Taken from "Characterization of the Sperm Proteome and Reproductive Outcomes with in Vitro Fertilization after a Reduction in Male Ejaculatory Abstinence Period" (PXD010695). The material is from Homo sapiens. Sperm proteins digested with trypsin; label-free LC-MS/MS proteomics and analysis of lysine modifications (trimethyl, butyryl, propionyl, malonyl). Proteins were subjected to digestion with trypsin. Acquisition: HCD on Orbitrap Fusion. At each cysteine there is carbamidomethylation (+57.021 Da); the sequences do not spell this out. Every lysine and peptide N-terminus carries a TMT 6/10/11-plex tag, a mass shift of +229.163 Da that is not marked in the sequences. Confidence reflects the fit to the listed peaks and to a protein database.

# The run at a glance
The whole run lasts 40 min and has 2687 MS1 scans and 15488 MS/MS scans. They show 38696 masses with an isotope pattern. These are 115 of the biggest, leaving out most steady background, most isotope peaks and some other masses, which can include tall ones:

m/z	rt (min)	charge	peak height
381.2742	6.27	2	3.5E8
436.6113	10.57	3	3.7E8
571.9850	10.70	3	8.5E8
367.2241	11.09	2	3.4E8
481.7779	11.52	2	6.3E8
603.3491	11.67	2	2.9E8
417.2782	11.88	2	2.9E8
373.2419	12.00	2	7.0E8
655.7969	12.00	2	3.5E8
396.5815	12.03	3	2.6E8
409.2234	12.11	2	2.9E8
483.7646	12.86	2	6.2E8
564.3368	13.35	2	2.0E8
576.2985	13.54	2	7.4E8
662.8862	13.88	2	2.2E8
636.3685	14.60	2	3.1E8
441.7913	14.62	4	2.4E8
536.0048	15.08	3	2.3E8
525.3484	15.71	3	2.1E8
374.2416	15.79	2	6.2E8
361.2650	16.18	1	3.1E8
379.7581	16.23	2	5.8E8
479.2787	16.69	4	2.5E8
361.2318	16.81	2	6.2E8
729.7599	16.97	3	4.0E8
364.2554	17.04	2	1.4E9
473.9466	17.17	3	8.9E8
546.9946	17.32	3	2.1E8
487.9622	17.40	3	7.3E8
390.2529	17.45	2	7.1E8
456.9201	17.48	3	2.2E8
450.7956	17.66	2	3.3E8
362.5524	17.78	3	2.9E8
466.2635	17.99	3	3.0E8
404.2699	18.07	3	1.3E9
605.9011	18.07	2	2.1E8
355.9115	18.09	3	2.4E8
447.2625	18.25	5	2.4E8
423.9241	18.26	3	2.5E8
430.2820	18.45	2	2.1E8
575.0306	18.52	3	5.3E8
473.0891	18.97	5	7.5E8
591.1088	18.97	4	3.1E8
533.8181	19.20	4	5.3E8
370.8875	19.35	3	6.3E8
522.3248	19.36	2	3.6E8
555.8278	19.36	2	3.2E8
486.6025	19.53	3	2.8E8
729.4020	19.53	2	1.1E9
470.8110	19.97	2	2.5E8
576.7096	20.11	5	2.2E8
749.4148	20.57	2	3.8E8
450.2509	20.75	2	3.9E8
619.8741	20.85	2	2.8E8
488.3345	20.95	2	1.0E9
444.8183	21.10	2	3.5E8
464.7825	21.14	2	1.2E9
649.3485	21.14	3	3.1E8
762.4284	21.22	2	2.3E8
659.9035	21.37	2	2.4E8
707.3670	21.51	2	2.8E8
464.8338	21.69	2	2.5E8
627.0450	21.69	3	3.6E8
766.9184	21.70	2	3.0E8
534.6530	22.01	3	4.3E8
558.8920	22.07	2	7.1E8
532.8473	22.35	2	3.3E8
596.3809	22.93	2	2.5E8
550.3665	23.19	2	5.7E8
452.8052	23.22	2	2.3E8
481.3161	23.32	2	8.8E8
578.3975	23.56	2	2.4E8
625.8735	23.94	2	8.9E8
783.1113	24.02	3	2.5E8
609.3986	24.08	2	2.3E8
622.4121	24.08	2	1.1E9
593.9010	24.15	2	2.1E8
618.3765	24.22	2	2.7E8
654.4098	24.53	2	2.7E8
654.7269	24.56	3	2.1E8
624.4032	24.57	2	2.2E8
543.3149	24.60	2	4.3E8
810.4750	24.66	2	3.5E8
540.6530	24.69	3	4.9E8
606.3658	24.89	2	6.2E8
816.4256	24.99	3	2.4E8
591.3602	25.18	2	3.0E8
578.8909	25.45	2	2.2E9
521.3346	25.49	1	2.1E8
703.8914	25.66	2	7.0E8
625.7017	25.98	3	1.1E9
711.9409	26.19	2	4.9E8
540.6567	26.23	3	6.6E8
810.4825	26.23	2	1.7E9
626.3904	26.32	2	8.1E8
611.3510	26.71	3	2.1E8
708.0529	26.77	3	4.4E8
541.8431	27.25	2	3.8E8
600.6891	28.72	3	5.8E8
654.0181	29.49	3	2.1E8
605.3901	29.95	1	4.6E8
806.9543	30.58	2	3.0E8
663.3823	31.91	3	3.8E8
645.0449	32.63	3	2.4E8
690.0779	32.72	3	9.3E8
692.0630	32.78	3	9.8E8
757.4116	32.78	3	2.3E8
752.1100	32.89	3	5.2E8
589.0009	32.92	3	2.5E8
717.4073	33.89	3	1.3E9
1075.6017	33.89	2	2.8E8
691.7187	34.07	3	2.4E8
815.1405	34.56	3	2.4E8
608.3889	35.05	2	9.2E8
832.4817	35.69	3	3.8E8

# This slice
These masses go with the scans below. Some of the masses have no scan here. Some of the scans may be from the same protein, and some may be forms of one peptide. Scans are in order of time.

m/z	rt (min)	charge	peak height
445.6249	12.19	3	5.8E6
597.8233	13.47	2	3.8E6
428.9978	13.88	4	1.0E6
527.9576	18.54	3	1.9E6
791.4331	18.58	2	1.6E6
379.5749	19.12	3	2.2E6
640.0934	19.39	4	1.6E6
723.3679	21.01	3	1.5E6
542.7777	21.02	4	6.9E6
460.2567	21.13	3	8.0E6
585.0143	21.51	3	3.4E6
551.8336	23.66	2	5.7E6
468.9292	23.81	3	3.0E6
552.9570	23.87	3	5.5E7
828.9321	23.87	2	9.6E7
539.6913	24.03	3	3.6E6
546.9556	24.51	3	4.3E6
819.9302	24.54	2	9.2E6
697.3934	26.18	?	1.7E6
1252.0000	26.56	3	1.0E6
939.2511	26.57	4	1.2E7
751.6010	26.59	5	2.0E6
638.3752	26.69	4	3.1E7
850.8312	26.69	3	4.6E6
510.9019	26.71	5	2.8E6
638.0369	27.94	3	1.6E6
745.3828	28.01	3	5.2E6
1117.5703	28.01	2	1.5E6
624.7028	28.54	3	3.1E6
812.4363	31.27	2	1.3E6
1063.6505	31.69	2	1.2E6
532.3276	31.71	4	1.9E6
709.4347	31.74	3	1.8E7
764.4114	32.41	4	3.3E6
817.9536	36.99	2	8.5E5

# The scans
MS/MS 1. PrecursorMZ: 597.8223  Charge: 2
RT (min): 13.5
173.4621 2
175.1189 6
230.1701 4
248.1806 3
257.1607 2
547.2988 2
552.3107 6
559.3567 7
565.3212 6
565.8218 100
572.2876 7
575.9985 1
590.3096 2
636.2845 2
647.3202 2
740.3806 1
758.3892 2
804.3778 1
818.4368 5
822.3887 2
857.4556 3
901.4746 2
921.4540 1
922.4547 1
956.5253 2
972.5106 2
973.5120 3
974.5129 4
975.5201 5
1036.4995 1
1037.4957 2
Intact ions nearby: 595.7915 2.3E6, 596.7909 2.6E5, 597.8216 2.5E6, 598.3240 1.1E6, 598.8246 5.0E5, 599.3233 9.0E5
Possible peptides:
1. M[+15.9949]GSDVSVVR: 90%
Source protein: Saccharopine dehydrogenase-like oxidoreductase (SCCPDH, Q8NBX0)
Fragment matches:
ion	m/z
y1	175.1189
cleaved tag	230.1701
y2-NH3	257.1607
y5	559.3567
prec-CH4SO(2+)	565.8218
b4-CH4SO	572.2876
b4	636.2845
b6-CH4SO	758.3892
b6-H2O	804.3778
y8	818.4368
b6	822.3887
b7-CH4SO	857.4556
b7	921.4540
b7 M+1	922.4547
b8-CH4SO	956.5253

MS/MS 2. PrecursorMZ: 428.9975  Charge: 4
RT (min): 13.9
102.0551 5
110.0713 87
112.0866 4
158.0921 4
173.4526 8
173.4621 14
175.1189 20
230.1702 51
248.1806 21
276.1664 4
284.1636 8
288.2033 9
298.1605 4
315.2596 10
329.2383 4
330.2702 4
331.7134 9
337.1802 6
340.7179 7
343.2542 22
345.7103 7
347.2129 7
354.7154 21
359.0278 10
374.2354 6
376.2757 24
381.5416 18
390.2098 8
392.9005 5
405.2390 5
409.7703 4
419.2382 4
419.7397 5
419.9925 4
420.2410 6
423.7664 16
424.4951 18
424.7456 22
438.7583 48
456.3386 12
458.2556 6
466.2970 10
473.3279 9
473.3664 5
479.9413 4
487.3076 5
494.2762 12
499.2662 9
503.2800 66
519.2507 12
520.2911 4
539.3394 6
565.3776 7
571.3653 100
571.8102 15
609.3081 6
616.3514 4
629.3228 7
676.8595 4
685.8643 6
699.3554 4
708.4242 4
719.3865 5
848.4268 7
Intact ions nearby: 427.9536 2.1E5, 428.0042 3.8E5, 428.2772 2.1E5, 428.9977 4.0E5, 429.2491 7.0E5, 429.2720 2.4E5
Possible peptides:
1. ILDHEKENTR: 99%
Source protein: Zinc finger protein 704 (ZNF704, Q6ZNC4)
Fragment matches:
ion	m/z
imm E	102.0551
imm H	110.0713
imm R-NH3	112.0866
y1-NH3	158.0921
y1	175.1189
cleaved tag	230.1702
y2	276.1664
a1	315.2596
b1	343.2542
b4-H2O(2+)	345.7103
b4(2+)	354.7154
y7(3+)	381.5416
y3	390.2098
b5(2+)	419.2382
prec-H2O(4+)	424.4951
prec-NH3(4+)	424.7456
y5(2+)	438.7583
b2	456.3386
b8(3+)	479.9413
internal EK	487.3076
y6-H2O(2+)	494.2762
y6(2+)	503.2800
y4	519.2507
b3	571.3653
y7(2+)	571.8102
internal EKE	616.3514
y8(2+)	629.3228
y9-H2O(2+)	676.8595
y9(2+)	685.8643
b4	708.4242

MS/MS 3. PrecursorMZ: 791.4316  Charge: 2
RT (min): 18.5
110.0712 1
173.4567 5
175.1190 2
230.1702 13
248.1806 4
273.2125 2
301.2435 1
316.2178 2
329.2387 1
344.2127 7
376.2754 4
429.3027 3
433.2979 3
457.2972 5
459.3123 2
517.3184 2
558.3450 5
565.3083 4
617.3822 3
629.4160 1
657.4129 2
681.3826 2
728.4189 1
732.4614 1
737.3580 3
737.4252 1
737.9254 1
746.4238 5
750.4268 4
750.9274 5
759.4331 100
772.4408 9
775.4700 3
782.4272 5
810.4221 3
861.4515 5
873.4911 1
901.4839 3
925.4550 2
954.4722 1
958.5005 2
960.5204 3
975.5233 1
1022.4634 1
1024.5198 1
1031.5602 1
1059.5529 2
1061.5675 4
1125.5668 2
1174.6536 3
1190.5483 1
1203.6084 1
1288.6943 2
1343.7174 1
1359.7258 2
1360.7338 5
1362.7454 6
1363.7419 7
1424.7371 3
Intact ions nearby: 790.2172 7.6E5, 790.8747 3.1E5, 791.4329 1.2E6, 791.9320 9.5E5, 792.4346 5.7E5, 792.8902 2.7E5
Possible peptides:
1. NLTVDEGTM[+15.9949]K: 99%
Source protein: Hydroxyacylglutathione hydrolase, mitochondrial (HAGH, Q16775)
Fragment matches:
ion	m/z
cleaved tag	230.1702
a1	316.2178
b1	344.2127
y1	376.2754
a2	429.3027
b2	457.2972
y2-CH4SO	459.3123
b3	558.3450
y4-CH4SO	617.3822
a4	629.4160
b4	657.4129
y4	681.3826
y5-CH4SO	746.4238
prec-CH4SO(2+)	759.4331
b5	772.4408
prec-H2O(2+)	782.4272
y5	810.4221
y6-CH4SO	861.4515
a6	873.4911
b6	901.4839
y6	925.4550
b7	958.5005
y7-CH4SO	960.5204
y7	1024.5198
a8	1031.5602
b8	1059.5529
y8-CH4SO	1061.5675
y8	1125.5668
y9-CH4SO	1174.6536

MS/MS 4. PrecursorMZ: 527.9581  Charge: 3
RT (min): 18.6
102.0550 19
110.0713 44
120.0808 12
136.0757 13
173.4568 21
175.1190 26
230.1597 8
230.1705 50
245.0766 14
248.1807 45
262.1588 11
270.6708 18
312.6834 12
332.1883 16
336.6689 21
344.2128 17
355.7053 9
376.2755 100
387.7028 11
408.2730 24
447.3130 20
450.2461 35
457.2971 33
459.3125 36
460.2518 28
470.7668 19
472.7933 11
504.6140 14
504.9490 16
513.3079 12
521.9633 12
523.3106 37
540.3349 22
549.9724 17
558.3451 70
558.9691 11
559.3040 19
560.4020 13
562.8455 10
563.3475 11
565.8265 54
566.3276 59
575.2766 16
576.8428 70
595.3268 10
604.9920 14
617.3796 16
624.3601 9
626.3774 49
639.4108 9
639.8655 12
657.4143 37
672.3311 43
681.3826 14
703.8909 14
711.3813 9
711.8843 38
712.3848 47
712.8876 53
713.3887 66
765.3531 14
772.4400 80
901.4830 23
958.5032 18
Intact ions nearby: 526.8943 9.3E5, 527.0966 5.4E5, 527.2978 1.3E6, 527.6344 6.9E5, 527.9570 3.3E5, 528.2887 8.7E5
Same neutral mass as scan 3, at another charge and at about the same time. The peaks in common include that scan's b2, b3, b4, b5, b6, b7, y1 and y4.
Possible peptides:
1. NLTVDEGTM[+15.9949]K: 99%
Source protein: Hydroxyacylglutathione hydrolase, mitochondrial (HAGH, Q16775)
Fragment matches:
ion	m/z
imm E	102.0550
y2-CH4SO(2+)	230.1597
cleaved tag	230.1705
y2(2+)	262.1588
y3(2+)	312.6834
y4-H2O(2+)	332.1883
b1	344.2128
y1	376.2755
b2	457.2971
y2-CH4SO	459.3125
y2	523.3106
b3-H2O	540.3349
b3	558.3451
y4-CH4SO	617.3796
y3	624.3601
b4	657.4143
y4	681.3826
b5	772.4400
b6	901.4830
b7	958.5032

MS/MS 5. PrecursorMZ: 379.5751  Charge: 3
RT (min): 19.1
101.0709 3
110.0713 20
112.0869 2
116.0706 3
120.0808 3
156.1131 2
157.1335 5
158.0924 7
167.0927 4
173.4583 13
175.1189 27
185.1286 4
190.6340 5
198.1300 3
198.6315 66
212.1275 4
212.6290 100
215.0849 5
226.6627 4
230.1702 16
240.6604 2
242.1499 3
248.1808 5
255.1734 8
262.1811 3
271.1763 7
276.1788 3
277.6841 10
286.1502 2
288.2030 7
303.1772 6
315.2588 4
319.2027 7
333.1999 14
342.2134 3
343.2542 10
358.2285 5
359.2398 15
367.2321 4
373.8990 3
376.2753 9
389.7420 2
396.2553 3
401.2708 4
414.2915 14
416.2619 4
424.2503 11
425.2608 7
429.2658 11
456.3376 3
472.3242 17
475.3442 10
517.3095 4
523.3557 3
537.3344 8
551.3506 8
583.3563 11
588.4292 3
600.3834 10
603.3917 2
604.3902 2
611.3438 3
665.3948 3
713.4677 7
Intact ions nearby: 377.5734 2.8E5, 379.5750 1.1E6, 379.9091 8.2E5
Possible peptides: no confident match

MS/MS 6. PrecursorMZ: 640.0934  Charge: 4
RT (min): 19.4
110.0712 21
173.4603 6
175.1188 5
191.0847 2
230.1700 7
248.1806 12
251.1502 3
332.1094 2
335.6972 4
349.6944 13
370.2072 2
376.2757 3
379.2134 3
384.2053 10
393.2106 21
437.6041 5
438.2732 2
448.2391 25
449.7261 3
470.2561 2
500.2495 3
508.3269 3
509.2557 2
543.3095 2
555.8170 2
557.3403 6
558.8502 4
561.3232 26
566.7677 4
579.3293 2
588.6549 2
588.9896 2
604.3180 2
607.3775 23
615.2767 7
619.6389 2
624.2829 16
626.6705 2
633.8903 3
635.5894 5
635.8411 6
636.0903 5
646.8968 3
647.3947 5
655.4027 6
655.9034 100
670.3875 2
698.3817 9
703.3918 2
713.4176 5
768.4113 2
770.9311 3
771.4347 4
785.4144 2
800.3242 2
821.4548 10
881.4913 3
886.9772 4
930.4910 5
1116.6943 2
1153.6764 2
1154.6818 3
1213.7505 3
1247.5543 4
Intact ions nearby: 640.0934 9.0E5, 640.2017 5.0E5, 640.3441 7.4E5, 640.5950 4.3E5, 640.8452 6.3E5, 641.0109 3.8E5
Possible peptides:
1. W[+31.9898]LHSMTDDPPTTKPLTAR: 90%
Source protein: NADH dehydrogenase [ubiquinone] 1 alpha subcomplex subunit 12 (NDUFA12, Q9UI09)
Fragment matches:
ion	m/z
imm H	110.0712
y1	175.1188
cleaved tag	230.1700
internal LH	251.1502
internal TDD	332.1094
b3(2+)	349.6944
b4-H2O(2+)	384.2053
b4(2+)	393.2106
y10(3+)	437.6041
b1	448.2391
b5-H2O(2+)	449.7261
b6-H2O(2+)	500.2495
y7(2+)	508.3269
b6(2+)	509.2557
b2-H2O	543.3095
y5	557.3403
y8(2+)	558.8502
b2	561.3232
b7(2+)	566.7677
y9(2+)	607.3775
b8-H2O(2+)	615.2767
b8(2+)	624.2829
prec-H2O(4+)	635.5894
prec-NH3(4+)	635.8411
prec-NH3(4+) M+1	636.0903
y10-H2O(2+)	646.8968
y10-NH3(2+)	647.3947
y10(2+)	655.9034
a3	670.3875
b3	698.3817
y11(2+)	713.4176
y12(2+)	770.9311
y12(2+) M+1	771.4347
b4	785.4144
y13(2+)	821.4548
y14(2+)	886.9772
y15(2+)	930.4910
y8	1116.6943
y9	1213.7505
b8	1247.5543

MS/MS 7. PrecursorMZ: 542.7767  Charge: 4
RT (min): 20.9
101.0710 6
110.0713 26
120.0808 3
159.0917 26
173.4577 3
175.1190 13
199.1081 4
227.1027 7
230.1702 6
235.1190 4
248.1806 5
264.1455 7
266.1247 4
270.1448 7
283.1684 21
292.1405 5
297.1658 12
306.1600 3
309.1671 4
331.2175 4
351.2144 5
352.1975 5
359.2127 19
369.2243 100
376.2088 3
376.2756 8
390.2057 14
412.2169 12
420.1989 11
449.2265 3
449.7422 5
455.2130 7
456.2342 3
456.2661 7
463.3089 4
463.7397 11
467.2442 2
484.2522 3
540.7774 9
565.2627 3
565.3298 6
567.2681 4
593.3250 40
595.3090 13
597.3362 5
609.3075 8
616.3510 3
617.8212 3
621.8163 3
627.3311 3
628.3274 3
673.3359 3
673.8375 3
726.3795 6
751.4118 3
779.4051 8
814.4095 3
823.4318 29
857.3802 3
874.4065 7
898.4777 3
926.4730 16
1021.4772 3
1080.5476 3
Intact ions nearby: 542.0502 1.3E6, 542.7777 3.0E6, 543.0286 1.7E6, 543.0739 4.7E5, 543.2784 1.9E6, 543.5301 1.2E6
Possible peptides:
1. EPHWFPGHQPELDPPR: 99%
Source protein: Cilia- and flagella-associated protein 68 (CFAP68, Q9H5F2)
Fragment matches:
ion	m/z
imm Q	101.0710
imm H	110.0713
imm F	120.0808
imm W	159.0917
y1	175.1190
internal PE-CO	199.1081
internal PE	227.1027
cleaved tag	230.1702
internal PH	235.1190
internal HQ	266.1247
internal PGH	292.1405
b3(2+)	297.1658
a1	331.2175
y3-H2O	351.2144
y3-NH3	352.1975
b1	359.2127
y3	369.2243
b4(2+)	390.2057
y7(2+)	412.2169
internal PGHQ	420.1989
b9(3+)	449.2265
internal PELD	455.2130
b2	456.2661
b5(2+)	463.7397
y8-H2O(2+)	467.2442
y4	484.2522
b7(2+)	540.7774
a3	565.3298
b3	593.3250
y5	597.3362
b8(2+)	609.3075
y11(2+)	621.8163
b9(2+)	673.3359
b9(2+) M+1	673.8375
y6	726.3795
a4	751.4118
b4	779.4051
y7	823.4318
a5	898.4777
b5	926.4730
b7	1080.5476

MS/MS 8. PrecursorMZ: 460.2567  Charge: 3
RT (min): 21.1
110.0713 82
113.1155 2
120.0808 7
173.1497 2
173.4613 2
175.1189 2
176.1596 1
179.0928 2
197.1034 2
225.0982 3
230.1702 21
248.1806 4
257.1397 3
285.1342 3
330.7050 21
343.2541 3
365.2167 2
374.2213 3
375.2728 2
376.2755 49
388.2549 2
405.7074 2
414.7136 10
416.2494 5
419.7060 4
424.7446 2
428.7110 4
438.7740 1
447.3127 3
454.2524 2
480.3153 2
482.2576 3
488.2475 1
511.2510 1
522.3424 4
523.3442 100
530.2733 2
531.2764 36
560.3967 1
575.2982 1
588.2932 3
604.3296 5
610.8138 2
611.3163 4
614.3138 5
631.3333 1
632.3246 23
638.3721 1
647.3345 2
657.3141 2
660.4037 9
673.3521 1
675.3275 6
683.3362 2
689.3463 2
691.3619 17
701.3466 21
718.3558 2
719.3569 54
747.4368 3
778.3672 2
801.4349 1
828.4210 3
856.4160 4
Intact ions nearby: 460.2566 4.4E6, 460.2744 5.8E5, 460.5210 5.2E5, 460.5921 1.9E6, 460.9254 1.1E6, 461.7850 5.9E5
Possible peptides:
1. WDTSHFK: 99%
Source protein: Isoform 4 of Sperm microtubule inner protein 6 (SPMIP6, Q8NCR6-4) (or a close relative)
Fragment matches:
ion	m/z
imm H	110.0713
imm F	120.0808
internal SH-CO	197.1034
internal SH	225.0982
cleaved tag	230.1702
internal HF-CO	257.1397
internal HF	285.1342
y3(2+)	330.7050
y4-H2O(2+)	365.2167
y4(2+)	374.2213
y1	376.2755
a1	388.2549
b1	416.2494
b5-H2O(2+)	419.7060
y5(2+)	424.7446
b5(2+)	428.7110
prec-H2O(3+)	454.2524
y6(2+)	482.2576
y2	523.3442
b2	531.2764
a3	604.3296
b3-H2O	614.3138
b3	632.3246
y3	660.4037
a4	691.3619
b4-H2O	701.3466
b4	719.3569
y4	747.4368
a5	828.4210
b5	856.4160

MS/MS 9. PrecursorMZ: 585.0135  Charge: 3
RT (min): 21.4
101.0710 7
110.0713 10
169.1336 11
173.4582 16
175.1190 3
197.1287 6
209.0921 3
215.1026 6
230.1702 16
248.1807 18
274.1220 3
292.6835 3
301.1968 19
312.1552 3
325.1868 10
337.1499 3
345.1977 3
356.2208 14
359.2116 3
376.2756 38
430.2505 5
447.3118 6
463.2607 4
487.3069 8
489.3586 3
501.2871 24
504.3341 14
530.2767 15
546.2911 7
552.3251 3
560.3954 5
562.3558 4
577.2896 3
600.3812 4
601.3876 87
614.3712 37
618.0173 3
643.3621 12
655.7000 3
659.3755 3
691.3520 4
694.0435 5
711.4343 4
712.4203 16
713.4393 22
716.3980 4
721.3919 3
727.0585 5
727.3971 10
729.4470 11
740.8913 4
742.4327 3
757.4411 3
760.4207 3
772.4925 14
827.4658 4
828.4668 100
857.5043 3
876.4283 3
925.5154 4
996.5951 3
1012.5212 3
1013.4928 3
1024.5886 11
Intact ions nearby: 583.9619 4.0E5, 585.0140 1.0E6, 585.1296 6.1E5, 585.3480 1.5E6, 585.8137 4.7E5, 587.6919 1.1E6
Possible peptides:
1. EAAIVDPVQPQK: 99%
Source protein: Hydroxyacylglutathione hydrolase, mitochondrial (HAGH, Q16775)
Fragment matches:
ion	m/z
imm Q	101.0710
internal PV-CO	169.1336
internal PV	197.1287
internal VD	215.1026
cleaved tag	230.1702
y3-NH3(2+)	292.6835
y3(2+)	301.1968
internal VDP	312.1552
internal PVQ	325.1868
b1	359.2116
y1	376.2756
b2	430.2505
y2-NH3	487.3069
b3	501.2871
y2	504.3341
y3	601.3876
b4	614.3712
y4-H2O	711.4343
y4-NH3	712.4203
b5	713.4393
y4	729.4470
b6	828.4668
b7	925.5154
a8	996.5951
b8	1024.5886

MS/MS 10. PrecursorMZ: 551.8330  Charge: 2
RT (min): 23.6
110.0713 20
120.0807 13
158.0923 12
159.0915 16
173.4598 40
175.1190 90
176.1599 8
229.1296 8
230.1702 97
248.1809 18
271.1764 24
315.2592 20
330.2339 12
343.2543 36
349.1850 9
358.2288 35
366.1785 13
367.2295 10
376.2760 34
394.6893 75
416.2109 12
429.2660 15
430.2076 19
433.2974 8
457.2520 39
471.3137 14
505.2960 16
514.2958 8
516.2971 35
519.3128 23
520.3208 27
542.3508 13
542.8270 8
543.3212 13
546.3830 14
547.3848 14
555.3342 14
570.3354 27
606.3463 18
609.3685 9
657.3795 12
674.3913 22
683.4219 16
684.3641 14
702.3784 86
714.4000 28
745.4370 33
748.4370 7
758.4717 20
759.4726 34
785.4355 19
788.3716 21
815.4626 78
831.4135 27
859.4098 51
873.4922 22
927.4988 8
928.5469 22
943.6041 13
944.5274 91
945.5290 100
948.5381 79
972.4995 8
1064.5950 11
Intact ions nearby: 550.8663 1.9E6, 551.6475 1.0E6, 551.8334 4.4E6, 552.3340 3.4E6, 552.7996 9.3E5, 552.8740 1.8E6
Possible peptides:
1. QASWIIR: 99%
Source protein: Protein APCDD1 (APCDD1, Q8J025)
Fragment matches:
ion	m/z
y1-NH3	158.0923
imm W	159.0915
y1	175.1190
cleaved tag	230.1702
y2-NH3	271.1764
a1	330.2339
b1	358.2288
b2	429.2660
b3	516.2971
prec-H2O(2+)	542.8270
prec-NH3(2+)	543.3212
y4-NH3	570.3354
b4-H2O	684.3641
b4	702.3784
y6	745.4370
b5	815.4626
b6	928.5469

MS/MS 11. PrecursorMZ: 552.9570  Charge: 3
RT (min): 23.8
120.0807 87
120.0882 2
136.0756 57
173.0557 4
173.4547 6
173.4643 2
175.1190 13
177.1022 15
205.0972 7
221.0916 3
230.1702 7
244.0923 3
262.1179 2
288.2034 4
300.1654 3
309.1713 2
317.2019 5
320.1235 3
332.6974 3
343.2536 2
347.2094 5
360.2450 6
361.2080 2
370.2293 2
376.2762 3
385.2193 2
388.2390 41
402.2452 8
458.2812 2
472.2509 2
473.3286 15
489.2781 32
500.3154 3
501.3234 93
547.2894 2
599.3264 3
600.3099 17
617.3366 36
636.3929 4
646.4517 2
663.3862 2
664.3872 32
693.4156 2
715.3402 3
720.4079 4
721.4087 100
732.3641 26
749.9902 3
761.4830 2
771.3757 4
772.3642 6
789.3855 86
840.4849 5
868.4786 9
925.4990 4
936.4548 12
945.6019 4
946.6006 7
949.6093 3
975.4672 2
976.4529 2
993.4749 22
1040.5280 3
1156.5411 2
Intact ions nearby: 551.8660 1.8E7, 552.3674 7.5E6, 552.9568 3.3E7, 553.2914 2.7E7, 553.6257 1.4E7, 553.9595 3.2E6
Possible peptides:
1. SAIYGFGDQSNLR: 99%
Source protein: Saccharopine dehydrogenase-like oxidoreductase (SCCPDH, Q8NBX0)
Fragment matches:
ion	m/z
imm F	120.0807
imm Y	136.0756
internal GD	173.0557
y1	175.1190
internal GF-CO	177.1022
internal GF	205.0972
internal YG	221.0916
cleaved tag	230.1702
internal DQ	244.0923
internal GFG	262.1179
y2	288.2034
y5-H2O(2+)	300.1654
y5(2+)	309.1713
b1	317.2019
internal FGD	320.1235
a2	360.2450
b2-H2O	370.2293
y3-NH3	385.2193
b2	388.2390
y3	402.2452
y4-NH3	472.2509
a3	473.3286
y4	489.2781
b3	501.3234
y5-H2O	599.3264
y5-NH3	600.3099
y5	617.3366
a4	636.3929
b4	664.3872
a5	693.4156
y6-NH3	715.3402
b5	721.4087
y6	732.3641
y7-H2O	771.3757
y7-NH3	772.3642
y7	789.3855
a6	840.4849
b6	868.4786
b7	925.4990
y8	936.4548
y9-H2O	975.4672
y9-NH3	976.4529
y9	993.4749
b8	1040.5280
y10	1156.5411

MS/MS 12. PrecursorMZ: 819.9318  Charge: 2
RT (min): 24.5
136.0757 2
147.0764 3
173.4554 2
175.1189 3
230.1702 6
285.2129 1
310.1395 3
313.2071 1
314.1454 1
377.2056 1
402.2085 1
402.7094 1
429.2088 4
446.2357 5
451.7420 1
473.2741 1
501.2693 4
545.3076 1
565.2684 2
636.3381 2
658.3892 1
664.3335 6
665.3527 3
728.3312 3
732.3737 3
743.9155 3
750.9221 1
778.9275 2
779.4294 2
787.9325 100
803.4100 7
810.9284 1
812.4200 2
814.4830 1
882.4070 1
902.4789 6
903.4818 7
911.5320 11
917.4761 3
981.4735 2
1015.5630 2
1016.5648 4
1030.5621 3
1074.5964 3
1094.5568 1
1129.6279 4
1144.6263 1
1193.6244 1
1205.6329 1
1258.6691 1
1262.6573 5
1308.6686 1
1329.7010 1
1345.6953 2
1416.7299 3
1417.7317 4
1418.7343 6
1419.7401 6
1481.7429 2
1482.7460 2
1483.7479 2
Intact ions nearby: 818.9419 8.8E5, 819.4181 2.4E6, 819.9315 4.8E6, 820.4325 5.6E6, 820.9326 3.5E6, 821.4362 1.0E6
Possible peptides:
1. M[+15.9949]GMYPGVLVPSSR: 99%
Source protein: Arylsulfatase A (ARSA, P15289)
Fragment matches:
ion	m/z
imm Y	136.0757
y1	175.1189
cleaved tag	230.1702
b1	377.2056
y4-NH3	429.2088
y4	446.2357
b3-CH4SO	501.2693
y5	545.3076
b3	565.2684
y6	658.3892
b4-CH4SO	664.3335
b4	728.3312
prec-CH4SO(2+)	787.9325
prec-H2O(2+)	810.9284
y8	814.4830
b6	882.4070
y9	911.5320
b7-CH4SO	917.4761
b7	981.4735
b8-CH4SO	1030.5621
y10	1074.5964
b8	1094.5568
b9-CH4SO	1129.6279
b9	1193.6244
y11	1205.6329
y12	1262.6573

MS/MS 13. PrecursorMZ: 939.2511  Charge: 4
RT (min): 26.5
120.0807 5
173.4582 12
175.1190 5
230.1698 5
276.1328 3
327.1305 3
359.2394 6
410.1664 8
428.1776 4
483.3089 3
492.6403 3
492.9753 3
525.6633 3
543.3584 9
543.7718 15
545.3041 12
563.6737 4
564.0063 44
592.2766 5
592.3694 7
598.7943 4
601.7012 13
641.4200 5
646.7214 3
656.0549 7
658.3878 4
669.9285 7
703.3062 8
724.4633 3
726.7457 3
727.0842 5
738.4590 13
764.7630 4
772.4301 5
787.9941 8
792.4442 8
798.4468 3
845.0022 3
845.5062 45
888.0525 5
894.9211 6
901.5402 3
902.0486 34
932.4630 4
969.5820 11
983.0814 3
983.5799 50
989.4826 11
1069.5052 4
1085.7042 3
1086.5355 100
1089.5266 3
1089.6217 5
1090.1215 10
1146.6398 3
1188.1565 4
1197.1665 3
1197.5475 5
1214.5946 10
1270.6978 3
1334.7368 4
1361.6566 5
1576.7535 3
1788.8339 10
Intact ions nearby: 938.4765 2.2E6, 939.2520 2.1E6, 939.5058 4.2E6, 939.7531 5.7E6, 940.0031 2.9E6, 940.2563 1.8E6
Possible peptides:
1. SIGIQKPVGHVDIYPN[+0.9840]GGTFQPGCNIGEAIR: 98%
Source protein: Lipoprotein lipase (LPL, P06858)
Fragment matches:
ion	m/z
imm F	120.0807
y1	175.1190
cleaved tag	230.1698
internal FQ	276.1328
internal PN[+0.9840]GG	327.1305
y3	359.2394
internal PN[+0.9840]GGT	428.1776
b10(3+)	492.6403
b10(3+) M+1	492.9753
b11(3+)	525.6633
b6(2+)	543.3584
y10(2+)	543.7718
y5	545.3041
b12(3+)	564.0063
y11-H2O(2+)	598.7943
b13(3+)	601.7012
b8(2+)	641.4200
b14(3+)	656.0549
y6	658.3878
b9(2+)	669.9285
b16(3+)	726.7457
b16(3+) M+1	727.0842
b10(2+)	738.4590
b18(3+)	764.7630
y7	772.4301
b11(2+)	787.9941
b19(3+)	798.4468
b12(2+)	845.5062
y17(2+)	894.9211
b13(2+)	902.0486
y8	932.4630
b14(2+)	983.5799
y9	989.4826
y10-NH3	1069.5052
b6	1085.7042
y10	1086.5355
b16(2+)	1089.6217
b16(2+) M+1	1090.1215
b18(2+)	1146.6398
b19-H2O(2+)	1188.1565
b19(2+)	1197.1665
y11	1214.5946
b20(2+)	1270.6978
b21(2+)	1334.7368
y12	1361.6566
y15	1576.7535
y17	1788.8339

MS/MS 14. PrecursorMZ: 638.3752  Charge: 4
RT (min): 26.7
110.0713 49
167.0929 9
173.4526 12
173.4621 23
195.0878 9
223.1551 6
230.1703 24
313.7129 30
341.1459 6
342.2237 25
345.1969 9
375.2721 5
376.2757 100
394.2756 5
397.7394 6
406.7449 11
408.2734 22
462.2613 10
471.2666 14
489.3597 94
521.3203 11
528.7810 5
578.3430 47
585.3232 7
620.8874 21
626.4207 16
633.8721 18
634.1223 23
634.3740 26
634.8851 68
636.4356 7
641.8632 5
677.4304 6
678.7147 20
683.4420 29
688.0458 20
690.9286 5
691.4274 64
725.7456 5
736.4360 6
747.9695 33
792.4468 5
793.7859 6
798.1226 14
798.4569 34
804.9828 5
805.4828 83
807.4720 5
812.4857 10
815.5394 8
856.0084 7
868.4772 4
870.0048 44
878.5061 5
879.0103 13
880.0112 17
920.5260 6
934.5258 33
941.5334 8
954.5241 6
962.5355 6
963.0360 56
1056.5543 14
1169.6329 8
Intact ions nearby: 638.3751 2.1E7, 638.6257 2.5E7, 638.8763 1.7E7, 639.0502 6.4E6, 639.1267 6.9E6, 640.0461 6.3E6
Possible peptides:
1. DLKPENILLDEEGHIK: 99%
Source protein: Ribosomal protein S6 kinase alpha-3 (RPS6KA3, P51812) (or a close relative)
Fragment matches:
ion	m/z
imm H	110.0713
internal GH-CO	167.0929
internal GH	195.0878
cleaved tag	230.1703
y3(2+)	313.7129
internal PEN	341.1459
y4(2+)	342.2237
b1	345.1969
y1	376.2757
y5-H2O(2+)	397.7394
y5(2+)	406.7449
b3(2+)	408.2734
y6-H2O(2+)	462.2613
y6(2+)	471.2666
y2	489.3597
b5(2+)	521.3203
y7(2+)	528.7810
b6(2+)	578.3430
y8(2+)	585.3232
y3	626.4207
prec-H2O(4+)	633.8721
prec-NH3(4+)	634.1223
prec-NH3(4+) M+1	634.3740
b7(2+)	634.8851
y9(2+)	641.8632
y4	683.4420
b14(3+)	688.0458
b8(2+)	691.4274
b15(3+)	725.7456
b9(2+)	747.9695
b10(2+)	805.4828
y5	812.4857
b3	815.5394
y13(2+)	868.4772
b11(2+)	870.0048
b12(2+)	934.5258
y6	941.5334
b13-NH3(2+)	954.5241
b13(2+)	963.0360
y7	1056.5543
y8	1169.6329

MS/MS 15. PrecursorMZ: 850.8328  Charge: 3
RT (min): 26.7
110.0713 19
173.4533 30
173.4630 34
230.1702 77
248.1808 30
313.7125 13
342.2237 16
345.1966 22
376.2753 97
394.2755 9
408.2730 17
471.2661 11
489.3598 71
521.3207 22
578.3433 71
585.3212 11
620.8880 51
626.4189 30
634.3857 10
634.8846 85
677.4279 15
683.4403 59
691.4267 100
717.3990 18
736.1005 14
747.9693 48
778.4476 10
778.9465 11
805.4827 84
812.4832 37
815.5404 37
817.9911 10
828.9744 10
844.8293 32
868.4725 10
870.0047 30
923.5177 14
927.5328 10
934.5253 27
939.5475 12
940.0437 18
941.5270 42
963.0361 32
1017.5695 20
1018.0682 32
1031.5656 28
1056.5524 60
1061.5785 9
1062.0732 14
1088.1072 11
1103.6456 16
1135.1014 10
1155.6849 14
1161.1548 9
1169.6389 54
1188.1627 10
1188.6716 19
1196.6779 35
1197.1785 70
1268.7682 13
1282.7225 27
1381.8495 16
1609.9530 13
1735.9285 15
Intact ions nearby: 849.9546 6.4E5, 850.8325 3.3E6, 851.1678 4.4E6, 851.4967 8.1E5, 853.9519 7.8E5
The same neutral mass as scan 14, at another charge and at about the same time. Recurring here: scan 14's y4(2+), y5, y6, y6(2+), y7, y8, y8(2+) and y13(2+).
Possible peptides:
1. DLKPENILLDEEGHIK: 99%
Source protein: Ribosomal protein S6 kinase alpha-3 (RPS6KA3, P51812) (or a close relative)
Fragment matches:
ion	m/z
imm H	110.0713
cleaved tag	230.1702
y3(2+)	313.7125
y4(2+)	342.2237
b1	345.1966
y1	376.2753
b3(2+)	408.2730
y6(2+)	471.2661
y2	489.3598
b5(2+)	521.3207
b6(2+)	578.3433
y8(2+)	585.3212
y3	626.4189
b7(2+)	634.8846
y4	683.4403
b8(2+)	691.4267
y15(3+)	736.1005
b9(2+)	747.9693
b10(2+)	805.4827
y5	812.4832
b3	815.5404
prec-H2O(3+)	844.8293
y13(2+)	868.4725
b11(2+)	870.0047
y6-H2O	923.5177
b12(2+)	934.5253
y6	941.5270
b13(2+)	963.0361
b14(2+)	1031.5656
y7	1056.5524
b15(2+)	1088.1072
y15(2+)	1103.6456
b6	1155.6849
y8	1169.6389
b7	1268.7682
y9	1282.7225
b8	1381.8495
b10	1609.9530
y13	1735.9285

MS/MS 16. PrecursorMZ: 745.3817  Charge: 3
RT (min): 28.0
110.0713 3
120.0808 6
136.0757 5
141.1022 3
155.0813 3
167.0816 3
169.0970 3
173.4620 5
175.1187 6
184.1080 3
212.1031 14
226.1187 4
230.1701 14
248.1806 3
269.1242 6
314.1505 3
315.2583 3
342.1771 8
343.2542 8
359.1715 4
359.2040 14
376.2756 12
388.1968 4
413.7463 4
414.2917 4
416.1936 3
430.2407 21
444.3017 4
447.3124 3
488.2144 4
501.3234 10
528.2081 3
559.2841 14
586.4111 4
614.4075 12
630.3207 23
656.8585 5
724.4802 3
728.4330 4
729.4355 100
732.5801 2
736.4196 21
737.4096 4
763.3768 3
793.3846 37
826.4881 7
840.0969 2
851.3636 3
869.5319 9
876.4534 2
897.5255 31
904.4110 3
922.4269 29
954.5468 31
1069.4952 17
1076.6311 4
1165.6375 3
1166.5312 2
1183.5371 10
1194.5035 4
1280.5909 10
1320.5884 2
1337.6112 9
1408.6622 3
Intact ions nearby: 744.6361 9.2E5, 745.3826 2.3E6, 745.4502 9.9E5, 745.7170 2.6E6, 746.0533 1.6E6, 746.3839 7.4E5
Possible peptides:
1. ITGLDPAGPNFEYAEAPSR: 99%
Source protein: Lipoprotein lipase (LPL, P06858)
Fragment matches:
ion	m/z
imm F	120.0808
imm Y	136.0757
internal PA-CO	141.1022
internal GP	155.0813
internal PA	169.0970
y1	175.1187
internal PN-CO	184.1080
internal PN	212.1031
internal PAG	226.1187
cleaved tag	230.1701
internal GPN	269.1242
a1	315.2583
y3-NH3	342.1771
b1	343.2542
internal PNF	359.1715
y3	359.2040
internal GPNF	416.1936
y4	430.2407
b2	444.3017
internal PNFE	488.2144
b3	501.3234
y5	559.2841
a4	586.4111
b4	614.4075
y6	630.3207
b5	729.4355
y7	793.3846
b6	826.4881
a7	869.5319
b7	897.5255
y8-H2O	904.4110
y8	922.4269
b8	954.5468
y9	1069.4952
b10	1165.6375
y10	1183.5371
y11	1280.5909
y12-NH3	1320.5884
y12	1337.6112
y13	1408.6622

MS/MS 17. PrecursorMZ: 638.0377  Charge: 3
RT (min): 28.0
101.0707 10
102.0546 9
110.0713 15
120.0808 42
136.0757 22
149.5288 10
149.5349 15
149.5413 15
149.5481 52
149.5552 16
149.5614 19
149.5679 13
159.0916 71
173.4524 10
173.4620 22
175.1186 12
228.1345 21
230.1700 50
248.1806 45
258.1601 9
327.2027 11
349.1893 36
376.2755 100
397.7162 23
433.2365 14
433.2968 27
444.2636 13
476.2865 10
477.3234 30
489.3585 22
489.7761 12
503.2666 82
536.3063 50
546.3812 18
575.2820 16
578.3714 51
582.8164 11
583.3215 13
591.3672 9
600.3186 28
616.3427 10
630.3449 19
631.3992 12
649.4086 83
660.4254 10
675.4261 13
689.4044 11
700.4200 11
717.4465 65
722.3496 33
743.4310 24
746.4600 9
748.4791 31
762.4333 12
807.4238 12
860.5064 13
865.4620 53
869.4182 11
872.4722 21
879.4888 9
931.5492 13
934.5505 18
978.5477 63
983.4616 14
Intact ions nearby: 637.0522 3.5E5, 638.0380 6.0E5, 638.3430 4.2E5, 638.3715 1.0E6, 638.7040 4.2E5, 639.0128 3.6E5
Possible peptides:
1. SADPPPAIWVATTK: 99%
Source protein: WD repeat-containing protein 48 (WDR48, Q8TAF3)
Fragment matches:
ion	m/z
imm W	159.0916
cleaved tag	230.1700
y1	376.2755
internal PPPAI	476.2865
y2	477.3234
b3	503.2666
y3	578.3714
b4	600.3186
y4-H2O	631.3992
y4	649.4086
y5	748.4791
b7	865.4620
y6	934.5505
b8	978.5477

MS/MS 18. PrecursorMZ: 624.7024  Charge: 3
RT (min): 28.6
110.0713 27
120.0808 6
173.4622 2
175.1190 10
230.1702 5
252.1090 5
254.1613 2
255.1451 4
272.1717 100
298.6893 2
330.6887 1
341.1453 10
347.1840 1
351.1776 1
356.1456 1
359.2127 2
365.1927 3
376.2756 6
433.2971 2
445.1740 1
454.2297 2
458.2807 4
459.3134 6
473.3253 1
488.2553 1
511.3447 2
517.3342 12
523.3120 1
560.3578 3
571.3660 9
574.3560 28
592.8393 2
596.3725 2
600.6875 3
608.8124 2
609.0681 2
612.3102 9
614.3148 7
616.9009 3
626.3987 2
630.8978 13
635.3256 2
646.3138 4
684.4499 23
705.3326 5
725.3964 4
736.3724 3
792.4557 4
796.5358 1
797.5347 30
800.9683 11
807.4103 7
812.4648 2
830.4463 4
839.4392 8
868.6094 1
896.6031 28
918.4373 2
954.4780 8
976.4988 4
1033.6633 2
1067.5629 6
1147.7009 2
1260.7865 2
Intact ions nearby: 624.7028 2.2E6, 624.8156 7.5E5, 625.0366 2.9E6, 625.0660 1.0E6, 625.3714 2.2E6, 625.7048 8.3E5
Possible peptides:
1. EVLLLVHNLPQDPR: 99%
Source protein: Cell adhesion molecule CEACAM8 (CEACAM8, P31997)
Fragment matches:
ion	m/z
imm H	110.0713
y1	175.1190
cleaved tag	230.1702
internal HN	252.1090
y2-H2O	254.1613
y2-NH3	255.1451
y2	272.1717
internal PQD	341.1453
internal VHN	351.1776
b1	359.2127
internal HNL	365.1927
internal LPQD	454.2297
b2	458.2807
b7(2+)	517.3342
b3	571.3660
b8(2+)	574.3560
y5	612.3102
b9(2+)	630.8978
b4	684.4499
y6	725.3964
b12-NH3(2+)	792.4557
b5	797.5347
b12(2+)	800.9683
y7	839.4392
a6	868.6094
b6	896.6031
y8	976.4988
b7	1033.6633
b8	1147.7009
b9	1260.7865

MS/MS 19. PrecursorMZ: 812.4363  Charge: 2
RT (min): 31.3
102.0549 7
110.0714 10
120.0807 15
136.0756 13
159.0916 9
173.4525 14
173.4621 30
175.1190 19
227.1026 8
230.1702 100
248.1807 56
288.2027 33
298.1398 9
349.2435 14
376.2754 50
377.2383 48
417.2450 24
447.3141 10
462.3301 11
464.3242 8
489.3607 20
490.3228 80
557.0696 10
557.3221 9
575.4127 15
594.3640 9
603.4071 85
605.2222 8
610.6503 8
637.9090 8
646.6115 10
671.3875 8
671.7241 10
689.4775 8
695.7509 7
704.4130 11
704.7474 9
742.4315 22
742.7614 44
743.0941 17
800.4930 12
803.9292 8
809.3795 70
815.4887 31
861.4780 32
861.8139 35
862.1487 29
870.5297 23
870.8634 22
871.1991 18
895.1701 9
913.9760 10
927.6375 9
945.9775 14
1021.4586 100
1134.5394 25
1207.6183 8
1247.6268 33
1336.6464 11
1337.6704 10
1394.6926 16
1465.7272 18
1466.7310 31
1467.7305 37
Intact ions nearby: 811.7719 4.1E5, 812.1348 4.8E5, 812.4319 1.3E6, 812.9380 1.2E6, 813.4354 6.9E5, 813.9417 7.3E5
Possible peptides:
1. FLIPDYNDEIR: 99%
Source protein: KH domain-containing, RNA-binding, signal transduction-associated protein 3 (KHDRBS3, O75525)
Fragment matches:
ion	m/z
imm E	102.0549
imm F	120.0807
imm Y	136.0756
y1	175.1190
cleaved tag	230.1702
y2	288.2027
a1	349.2435
b1	377.2383
y3	417.2450
a2	462.3301
b2	490.3228
a3	575.4127
b3	603.4071
internal PDYND	605.2222
y6	809.3795
b5	815.4887
y8	1021.4586
y9	1134.5394
b8	1207.6183
y10	1247.6268

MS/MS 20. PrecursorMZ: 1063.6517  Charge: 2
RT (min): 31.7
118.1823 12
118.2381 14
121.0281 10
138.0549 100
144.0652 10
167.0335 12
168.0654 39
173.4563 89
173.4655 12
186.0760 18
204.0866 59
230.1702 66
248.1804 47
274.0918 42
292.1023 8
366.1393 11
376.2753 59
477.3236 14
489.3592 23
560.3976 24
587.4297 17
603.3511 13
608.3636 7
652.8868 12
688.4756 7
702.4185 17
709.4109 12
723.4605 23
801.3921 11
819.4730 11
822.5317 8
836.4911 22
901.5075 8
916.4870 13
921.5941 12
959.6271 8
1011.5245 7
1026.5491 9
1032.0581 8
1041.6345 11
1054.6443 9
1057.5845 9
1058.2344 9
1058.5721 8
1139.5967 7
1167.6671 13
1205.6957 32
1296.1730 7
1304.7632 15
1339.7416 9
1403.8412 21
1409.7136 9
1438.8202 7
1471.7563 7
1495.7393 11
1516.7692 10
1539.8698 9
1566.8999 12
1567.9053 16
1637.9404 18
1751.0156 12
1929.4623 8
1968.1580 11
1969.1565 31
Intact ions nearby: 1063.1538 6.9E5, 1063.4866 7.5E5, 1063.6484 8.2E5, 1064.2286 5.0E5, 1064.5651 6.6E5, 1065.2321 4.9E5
Possible peptides:
1. KTVTAMDVVYALK: 99%
Source protein: Histone H4 (H4C1, P62805)
Fragment matches:
ion	m/z
cleaved tag	230.1702
y1	376.2753
y2	489.3592
y3	560.3976
b1	587.4297
b7(2+)	603.3511
b8(2+)	652.8868
b2	688.4756
b9(2+)	702.4185
y4	723.4605
b11(2+)	819.4730
y5	822.5317
y6	921.5941
b5	959.6271
prec-H2O(2+)	1054.6443
y8	1167.6671
b7	1205.6957
b8	1304.7632
y10	1339.7416
b9	1403.8412
y11	1438.8202
y12	1539.8698
b10	1566.8999
b10 M+1	1567.9053
b11	1637.9404
b12	1751.0156

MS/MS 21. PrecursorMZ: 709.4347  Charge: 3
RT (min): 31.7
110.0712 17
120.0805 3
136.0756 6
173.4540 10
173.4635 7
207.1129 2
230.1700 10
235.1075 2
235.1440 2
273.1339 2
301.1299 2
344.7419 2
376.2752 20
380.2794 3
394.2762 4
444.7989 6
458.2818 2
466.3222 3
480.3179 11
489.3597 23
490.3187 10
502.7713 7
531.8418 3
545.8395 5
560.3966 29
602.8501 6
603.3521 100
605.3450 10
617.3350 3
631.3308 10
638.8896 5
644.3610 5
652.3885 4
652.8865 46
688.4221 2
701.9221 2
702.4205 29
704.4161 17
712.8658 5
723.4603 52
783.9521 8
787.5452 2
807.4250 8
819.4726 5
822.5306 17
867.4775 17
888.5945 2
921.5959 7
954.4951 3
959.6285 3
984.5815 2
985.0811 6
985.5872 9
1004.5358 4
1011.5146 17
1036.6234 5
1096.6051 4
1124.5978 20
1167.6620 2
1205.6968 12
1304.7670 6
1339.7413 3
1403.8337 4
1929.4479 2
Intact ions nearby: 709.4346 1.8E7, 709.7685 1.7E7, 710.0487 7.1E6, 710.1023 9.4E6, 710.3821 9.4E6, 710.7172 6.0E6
The same neutral mass as scan 20, at another charge and at about the same time. Recurring here: scan 20's y1, y2, y3, y4, y5, y6, y8 and y10.
Possible peptides:
1. KTVTAMDVVYALK: 99%
Source protein: Histone H4 (H4C1, P62805)
Fragment matches:
ion	m/z
imm Y	136.0756
internal YA-CO	207.1129
cleaved tag	230.1700
internal YA	235.1075
b2(2+)	344.7419
y1	376.2752
b3(2+)	394.2762
b4(2+)	444.7989
b5(2+)	480.3179
y2	489.3597
b6(2+)	545.8395
y3	560.3966
b7(2+)	603.3521
b8(2+)	652.8865
b9(2+)	702.4205
y4	723.4603
b10(2+)	783.9521
b3	787.5452
b11(2+)	819.4726
y5	822.5306
b4	888.5945
y6	921.5959
b5	959.6285
y7	1036.6234
y8	1167.6620
b7	1205.6968
b8	1304.7670
y10	1339.7413
b9	1403.8337
Likely co-fragmented peptide: EVWYFGLHYVDNK [z=3] - b2 458.2818, y2 490.3187, y3 605.3450, b3 644.3610, y4 704.4161, b4 807.4250, y5 867.4775, b5 954.4951, y6 1004.5358, b6 1011.5146, b7 1124.5978

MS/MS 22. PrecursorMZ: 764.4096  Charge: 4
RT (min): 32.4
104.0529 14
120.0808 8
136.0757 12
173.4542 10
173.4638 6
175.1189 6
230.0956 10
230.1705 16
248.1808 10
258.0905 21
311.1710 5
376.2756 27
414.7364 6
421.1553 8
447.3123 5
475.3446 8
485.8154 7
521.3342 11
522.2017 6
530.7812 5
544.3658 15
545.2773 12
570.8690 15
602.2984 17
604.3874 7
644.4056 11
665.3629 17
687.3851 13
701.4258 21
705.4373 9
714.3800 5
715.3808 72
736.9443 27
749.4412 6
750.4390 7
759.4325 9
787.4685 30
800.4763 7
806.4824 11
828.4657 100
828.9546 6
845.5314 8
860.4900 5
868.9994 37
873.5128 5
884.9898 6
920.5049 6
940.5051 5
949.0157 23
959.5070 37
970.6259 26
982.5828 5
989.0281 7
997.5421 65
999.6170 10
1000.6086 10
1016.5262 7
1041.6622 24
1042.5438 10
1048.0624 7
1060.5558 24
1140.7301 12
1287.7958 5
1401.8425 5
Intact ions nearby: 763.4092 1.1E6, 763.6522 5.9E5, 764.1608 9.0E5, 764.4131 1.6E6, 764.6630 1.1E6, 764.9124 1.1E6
Possible peptides:
1. AEN[+0.9840]GLLMTPCYTANFVAPEVLKR via the M+1 peak: 90%
Source protein: Ribosomal protein S6 kinase alpha-3 (RPS6KA3, P51812) (or a close relative)
Fragment matches:
ion	m/z
imm M	104.0529
imm F	120.0808
imm Y	136.0757
y1	175.1189
internal PC-CO	230.0956
cleaved tag	230.1705
internal PC	258.0905
internal PCY	421.1553
y6(2+)	485.8154
y7(2+)	521.3342
internal TPCY	522.2017
b3	545.2773
y8(2+)	570.8690
b4	602.2984
y9(2+)	644.4056
y15(3+)	665.3629
a5	687.3851
y10(2+)	701.4258
b5	715.3808
y11(2+)	736.9443
y12(2+)	787.4685
a6	800.4763
b6	828.4657
y13-NH3(2+)	860.4900
y13(2+)	868.9994
y14-NH3(2+)	940.5051
y14(2+)	949.0157
b7	959.5070
y6	970.6259
y15-NH3(2+)	989.0281
y15(2+)	997.5421
y7	1041.6622
b8-H2O	1042.5438
y16(2+)	1048.0624
b8	1060.5558
y8	1140.7301
y9	1287.7958
y10	1401.8425

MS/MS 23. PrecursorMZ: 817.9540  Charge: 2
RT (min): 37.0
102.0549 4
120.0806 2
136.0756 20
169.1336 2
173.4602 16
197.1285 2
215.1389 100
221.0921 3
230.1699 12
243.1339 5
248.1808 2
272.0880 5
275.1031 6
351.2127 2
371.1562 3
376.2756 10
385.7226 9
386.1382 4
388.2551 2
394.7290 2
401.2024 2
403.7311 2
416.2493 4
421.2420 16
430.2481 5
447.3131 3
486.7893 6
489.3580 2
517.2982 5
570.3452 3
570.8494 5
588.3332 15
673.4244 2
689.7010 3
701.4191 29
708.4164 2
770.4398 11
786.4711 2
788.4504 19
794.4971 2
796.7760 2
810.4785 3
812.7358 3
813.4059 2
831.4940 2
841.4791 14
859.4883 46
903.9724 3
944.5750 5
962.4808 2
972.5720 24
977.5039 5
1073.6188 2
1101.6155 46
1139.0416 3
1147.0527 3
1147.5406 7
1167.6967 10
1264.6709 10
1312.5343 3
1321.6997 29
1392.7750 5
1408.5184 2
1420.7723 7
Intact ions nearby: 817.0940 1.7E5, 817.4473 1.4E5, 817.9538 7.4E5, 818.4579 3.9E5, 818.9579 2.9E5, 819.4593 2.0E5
Possible peptides:
1. WTAISALEYGVPV: 99%
Source protein: 6-phosphogluconate dehydrogenase, decarboxylating (PGD, P52209)
Fragment matches:
ion	m/z
imm E	102.0549
imm Y	136.0756
y2-H2O	197.1285
y2	215.1389
internal YG	221.0921
cleaved tag	230.1699
internal LE	243.1339
a1	388.2551
internal SALE	401.2024
b1	416.2493
b2	517.2982
b3	588.3332
a4	673.4244
b4	701.4191
b5-H2O	770.4398
b5	788.4504
a6	831.4940
b6-H2O	841.4791
b6	859.4883
a7	944.5750
b7	972.5720
a8	1073.6188
b8	1101.6155
b9	1264.6709
b10	1321.6997
a11	1392.7750
b11	1420.7723

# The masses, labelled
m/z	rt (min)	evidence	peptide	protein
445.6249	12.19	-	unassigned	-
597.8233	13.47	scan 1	M[+15.9949]GSDVSVVR	SCCPDH
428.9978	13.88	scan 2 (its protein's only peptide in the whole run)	ILDHEKENTR	ZNF704 (rests on one peptide)
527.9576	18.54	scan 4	NLTVDEGTM[+15.9949]K	HAGH
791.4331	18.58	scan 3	NLTVDEGTM[+15.9949]K	HAGH
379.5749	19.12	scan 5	unassigned	-
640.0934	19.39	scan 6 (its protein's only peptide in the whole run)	W[+31.9898]LHSMTDDPPTTKPLTAR	NDUFA12 (rests on one peptide)
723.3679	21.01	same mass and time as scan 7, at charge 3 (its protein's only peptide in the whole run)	EPHWFPGHQPELDPPR	CFAP68 (rests on one peptide)
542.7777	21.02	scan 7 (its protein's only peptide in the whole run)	EPHWFPGHQPELDPPR	CFAP68 (rests on one peptide)
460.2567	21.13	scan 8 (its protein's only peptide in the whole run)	WDTSHFK	SPMIP6 (or a close relative) (rests on one peptide)
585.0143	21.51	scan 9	EAAIVDPVQPQK	HAGH
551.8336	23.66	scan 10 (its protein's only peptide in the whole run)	QASWIIR	APCDD1 (rests on one peptide)
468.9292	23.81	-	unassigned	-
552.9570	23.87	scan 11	SAIYGFGDQSNLR	SCCPDH
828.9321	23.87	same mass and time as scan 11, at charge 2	SAIYGFGDQSNLR	SCCPDH
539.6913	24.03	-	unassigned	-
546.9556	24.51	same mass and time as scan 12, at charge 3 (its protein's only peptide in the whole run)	M[+15.9949]GMYPGVLVPSSR	ARSA (rests on one peptide)
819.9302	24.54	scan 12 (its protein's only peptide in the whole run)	M[+15.9949]GMYPGVLVPSSR	ARSA (rests on one peptide)
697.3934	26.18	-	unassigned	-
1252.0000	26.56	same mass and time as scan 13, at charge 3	SIGIQKPVGHVDIYPN[+0.9840]GGTFQPGCNIGEAIR	LPL
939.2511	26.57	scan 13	SIGIQKPVGHVDIYPN[+0.9840]GGTFQPGCNIGEAIR	LPL
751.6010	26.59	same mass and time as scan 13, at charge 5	SIGIQKPVGHVDIYPN[+0.9840]GGTFQPGCNIGEAIR	LPL
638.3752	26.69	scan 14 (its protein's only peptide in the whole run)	DLKPENILLDEEGHIK	RPS6KA3 (or a close relative) (rests on one peptide)
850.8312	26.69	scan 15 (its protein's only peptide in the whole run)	DLKPENILLDEEGHIK	RPS6KA3 (or a close relative) (rests on one peptide)
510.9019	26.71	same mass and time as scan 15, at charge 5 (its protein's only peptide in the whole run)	DLKPENILLDEEGHIK	RPS6KA3 (or a close relative) (rests on one peptide)
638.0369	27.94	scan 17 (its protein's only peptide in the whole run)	SADPPPAIWVATTK	WDR48 (rests on one peptide)
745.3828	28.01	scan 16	ITGLDPAGPNFEYAEAPSR	LPL
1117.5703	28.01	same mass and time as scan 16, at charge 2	ITGLDPAGPNFEYAEAPSR	LPL
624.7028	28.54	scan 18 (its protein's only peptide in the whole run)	EVLLLVHNLPQDPR	CEACAM8 (rests on one peptide)
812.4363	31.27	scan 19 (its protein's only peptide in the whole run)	FLIPDYNDEIR	KHDRBS3 (rests on one peptide)
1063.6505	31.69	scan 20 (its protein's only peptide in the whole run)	KTVTAMDVVYALK	H4C1 (rests on one peptide)
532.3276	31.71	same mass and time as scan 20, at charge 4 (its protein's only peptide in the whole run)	KTVTAMDVVYALK	H4C1 (rests on one peptide)
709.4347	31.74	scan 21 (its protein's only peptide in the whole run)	KTVTAMDVVYALK	H4C1 (rests on one peptide)
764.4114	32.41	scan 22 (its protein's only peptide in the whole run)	AEN[+0.9840]GLLMTPCYTANFVAPEVLKR via the M+1 peak	RPS6KA3 (or a close relative) (rests on one peptide)
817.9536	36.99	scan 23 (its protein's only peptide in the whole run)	WTAISALEYGVPV	PGD (rests on one peptide)

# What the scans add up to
- Scans 1 and 11: 2 peptides of Saccharopine dehydrogenase-like oxidoreductase (SCCPDH, Q8NBX0). These scans cover residues 199-211 and 249-257 of its 429 residues.
- Scans 3, 4 and 9: 2 peptides of Hydroxyacylglutathione hydrolase, mitochondrial (HAGH, Q16775). These scans cover residues 41-50 and 72-83 of its 308 residues.
- Scans 13 and 16: 2 peptides of Lipoprotein lipase (LPL, P06858). These scans cover residues 179-197 and 220-250 of its 475 residues.
- Scans 14, 15 and 22: 2 peptides of Ribosomal protein S6 kinase alpha-3 (RPS6KA3, P51812). These scans cover residues 193-208 and 570-592 of its 740 residues. Each could also come from a close relative.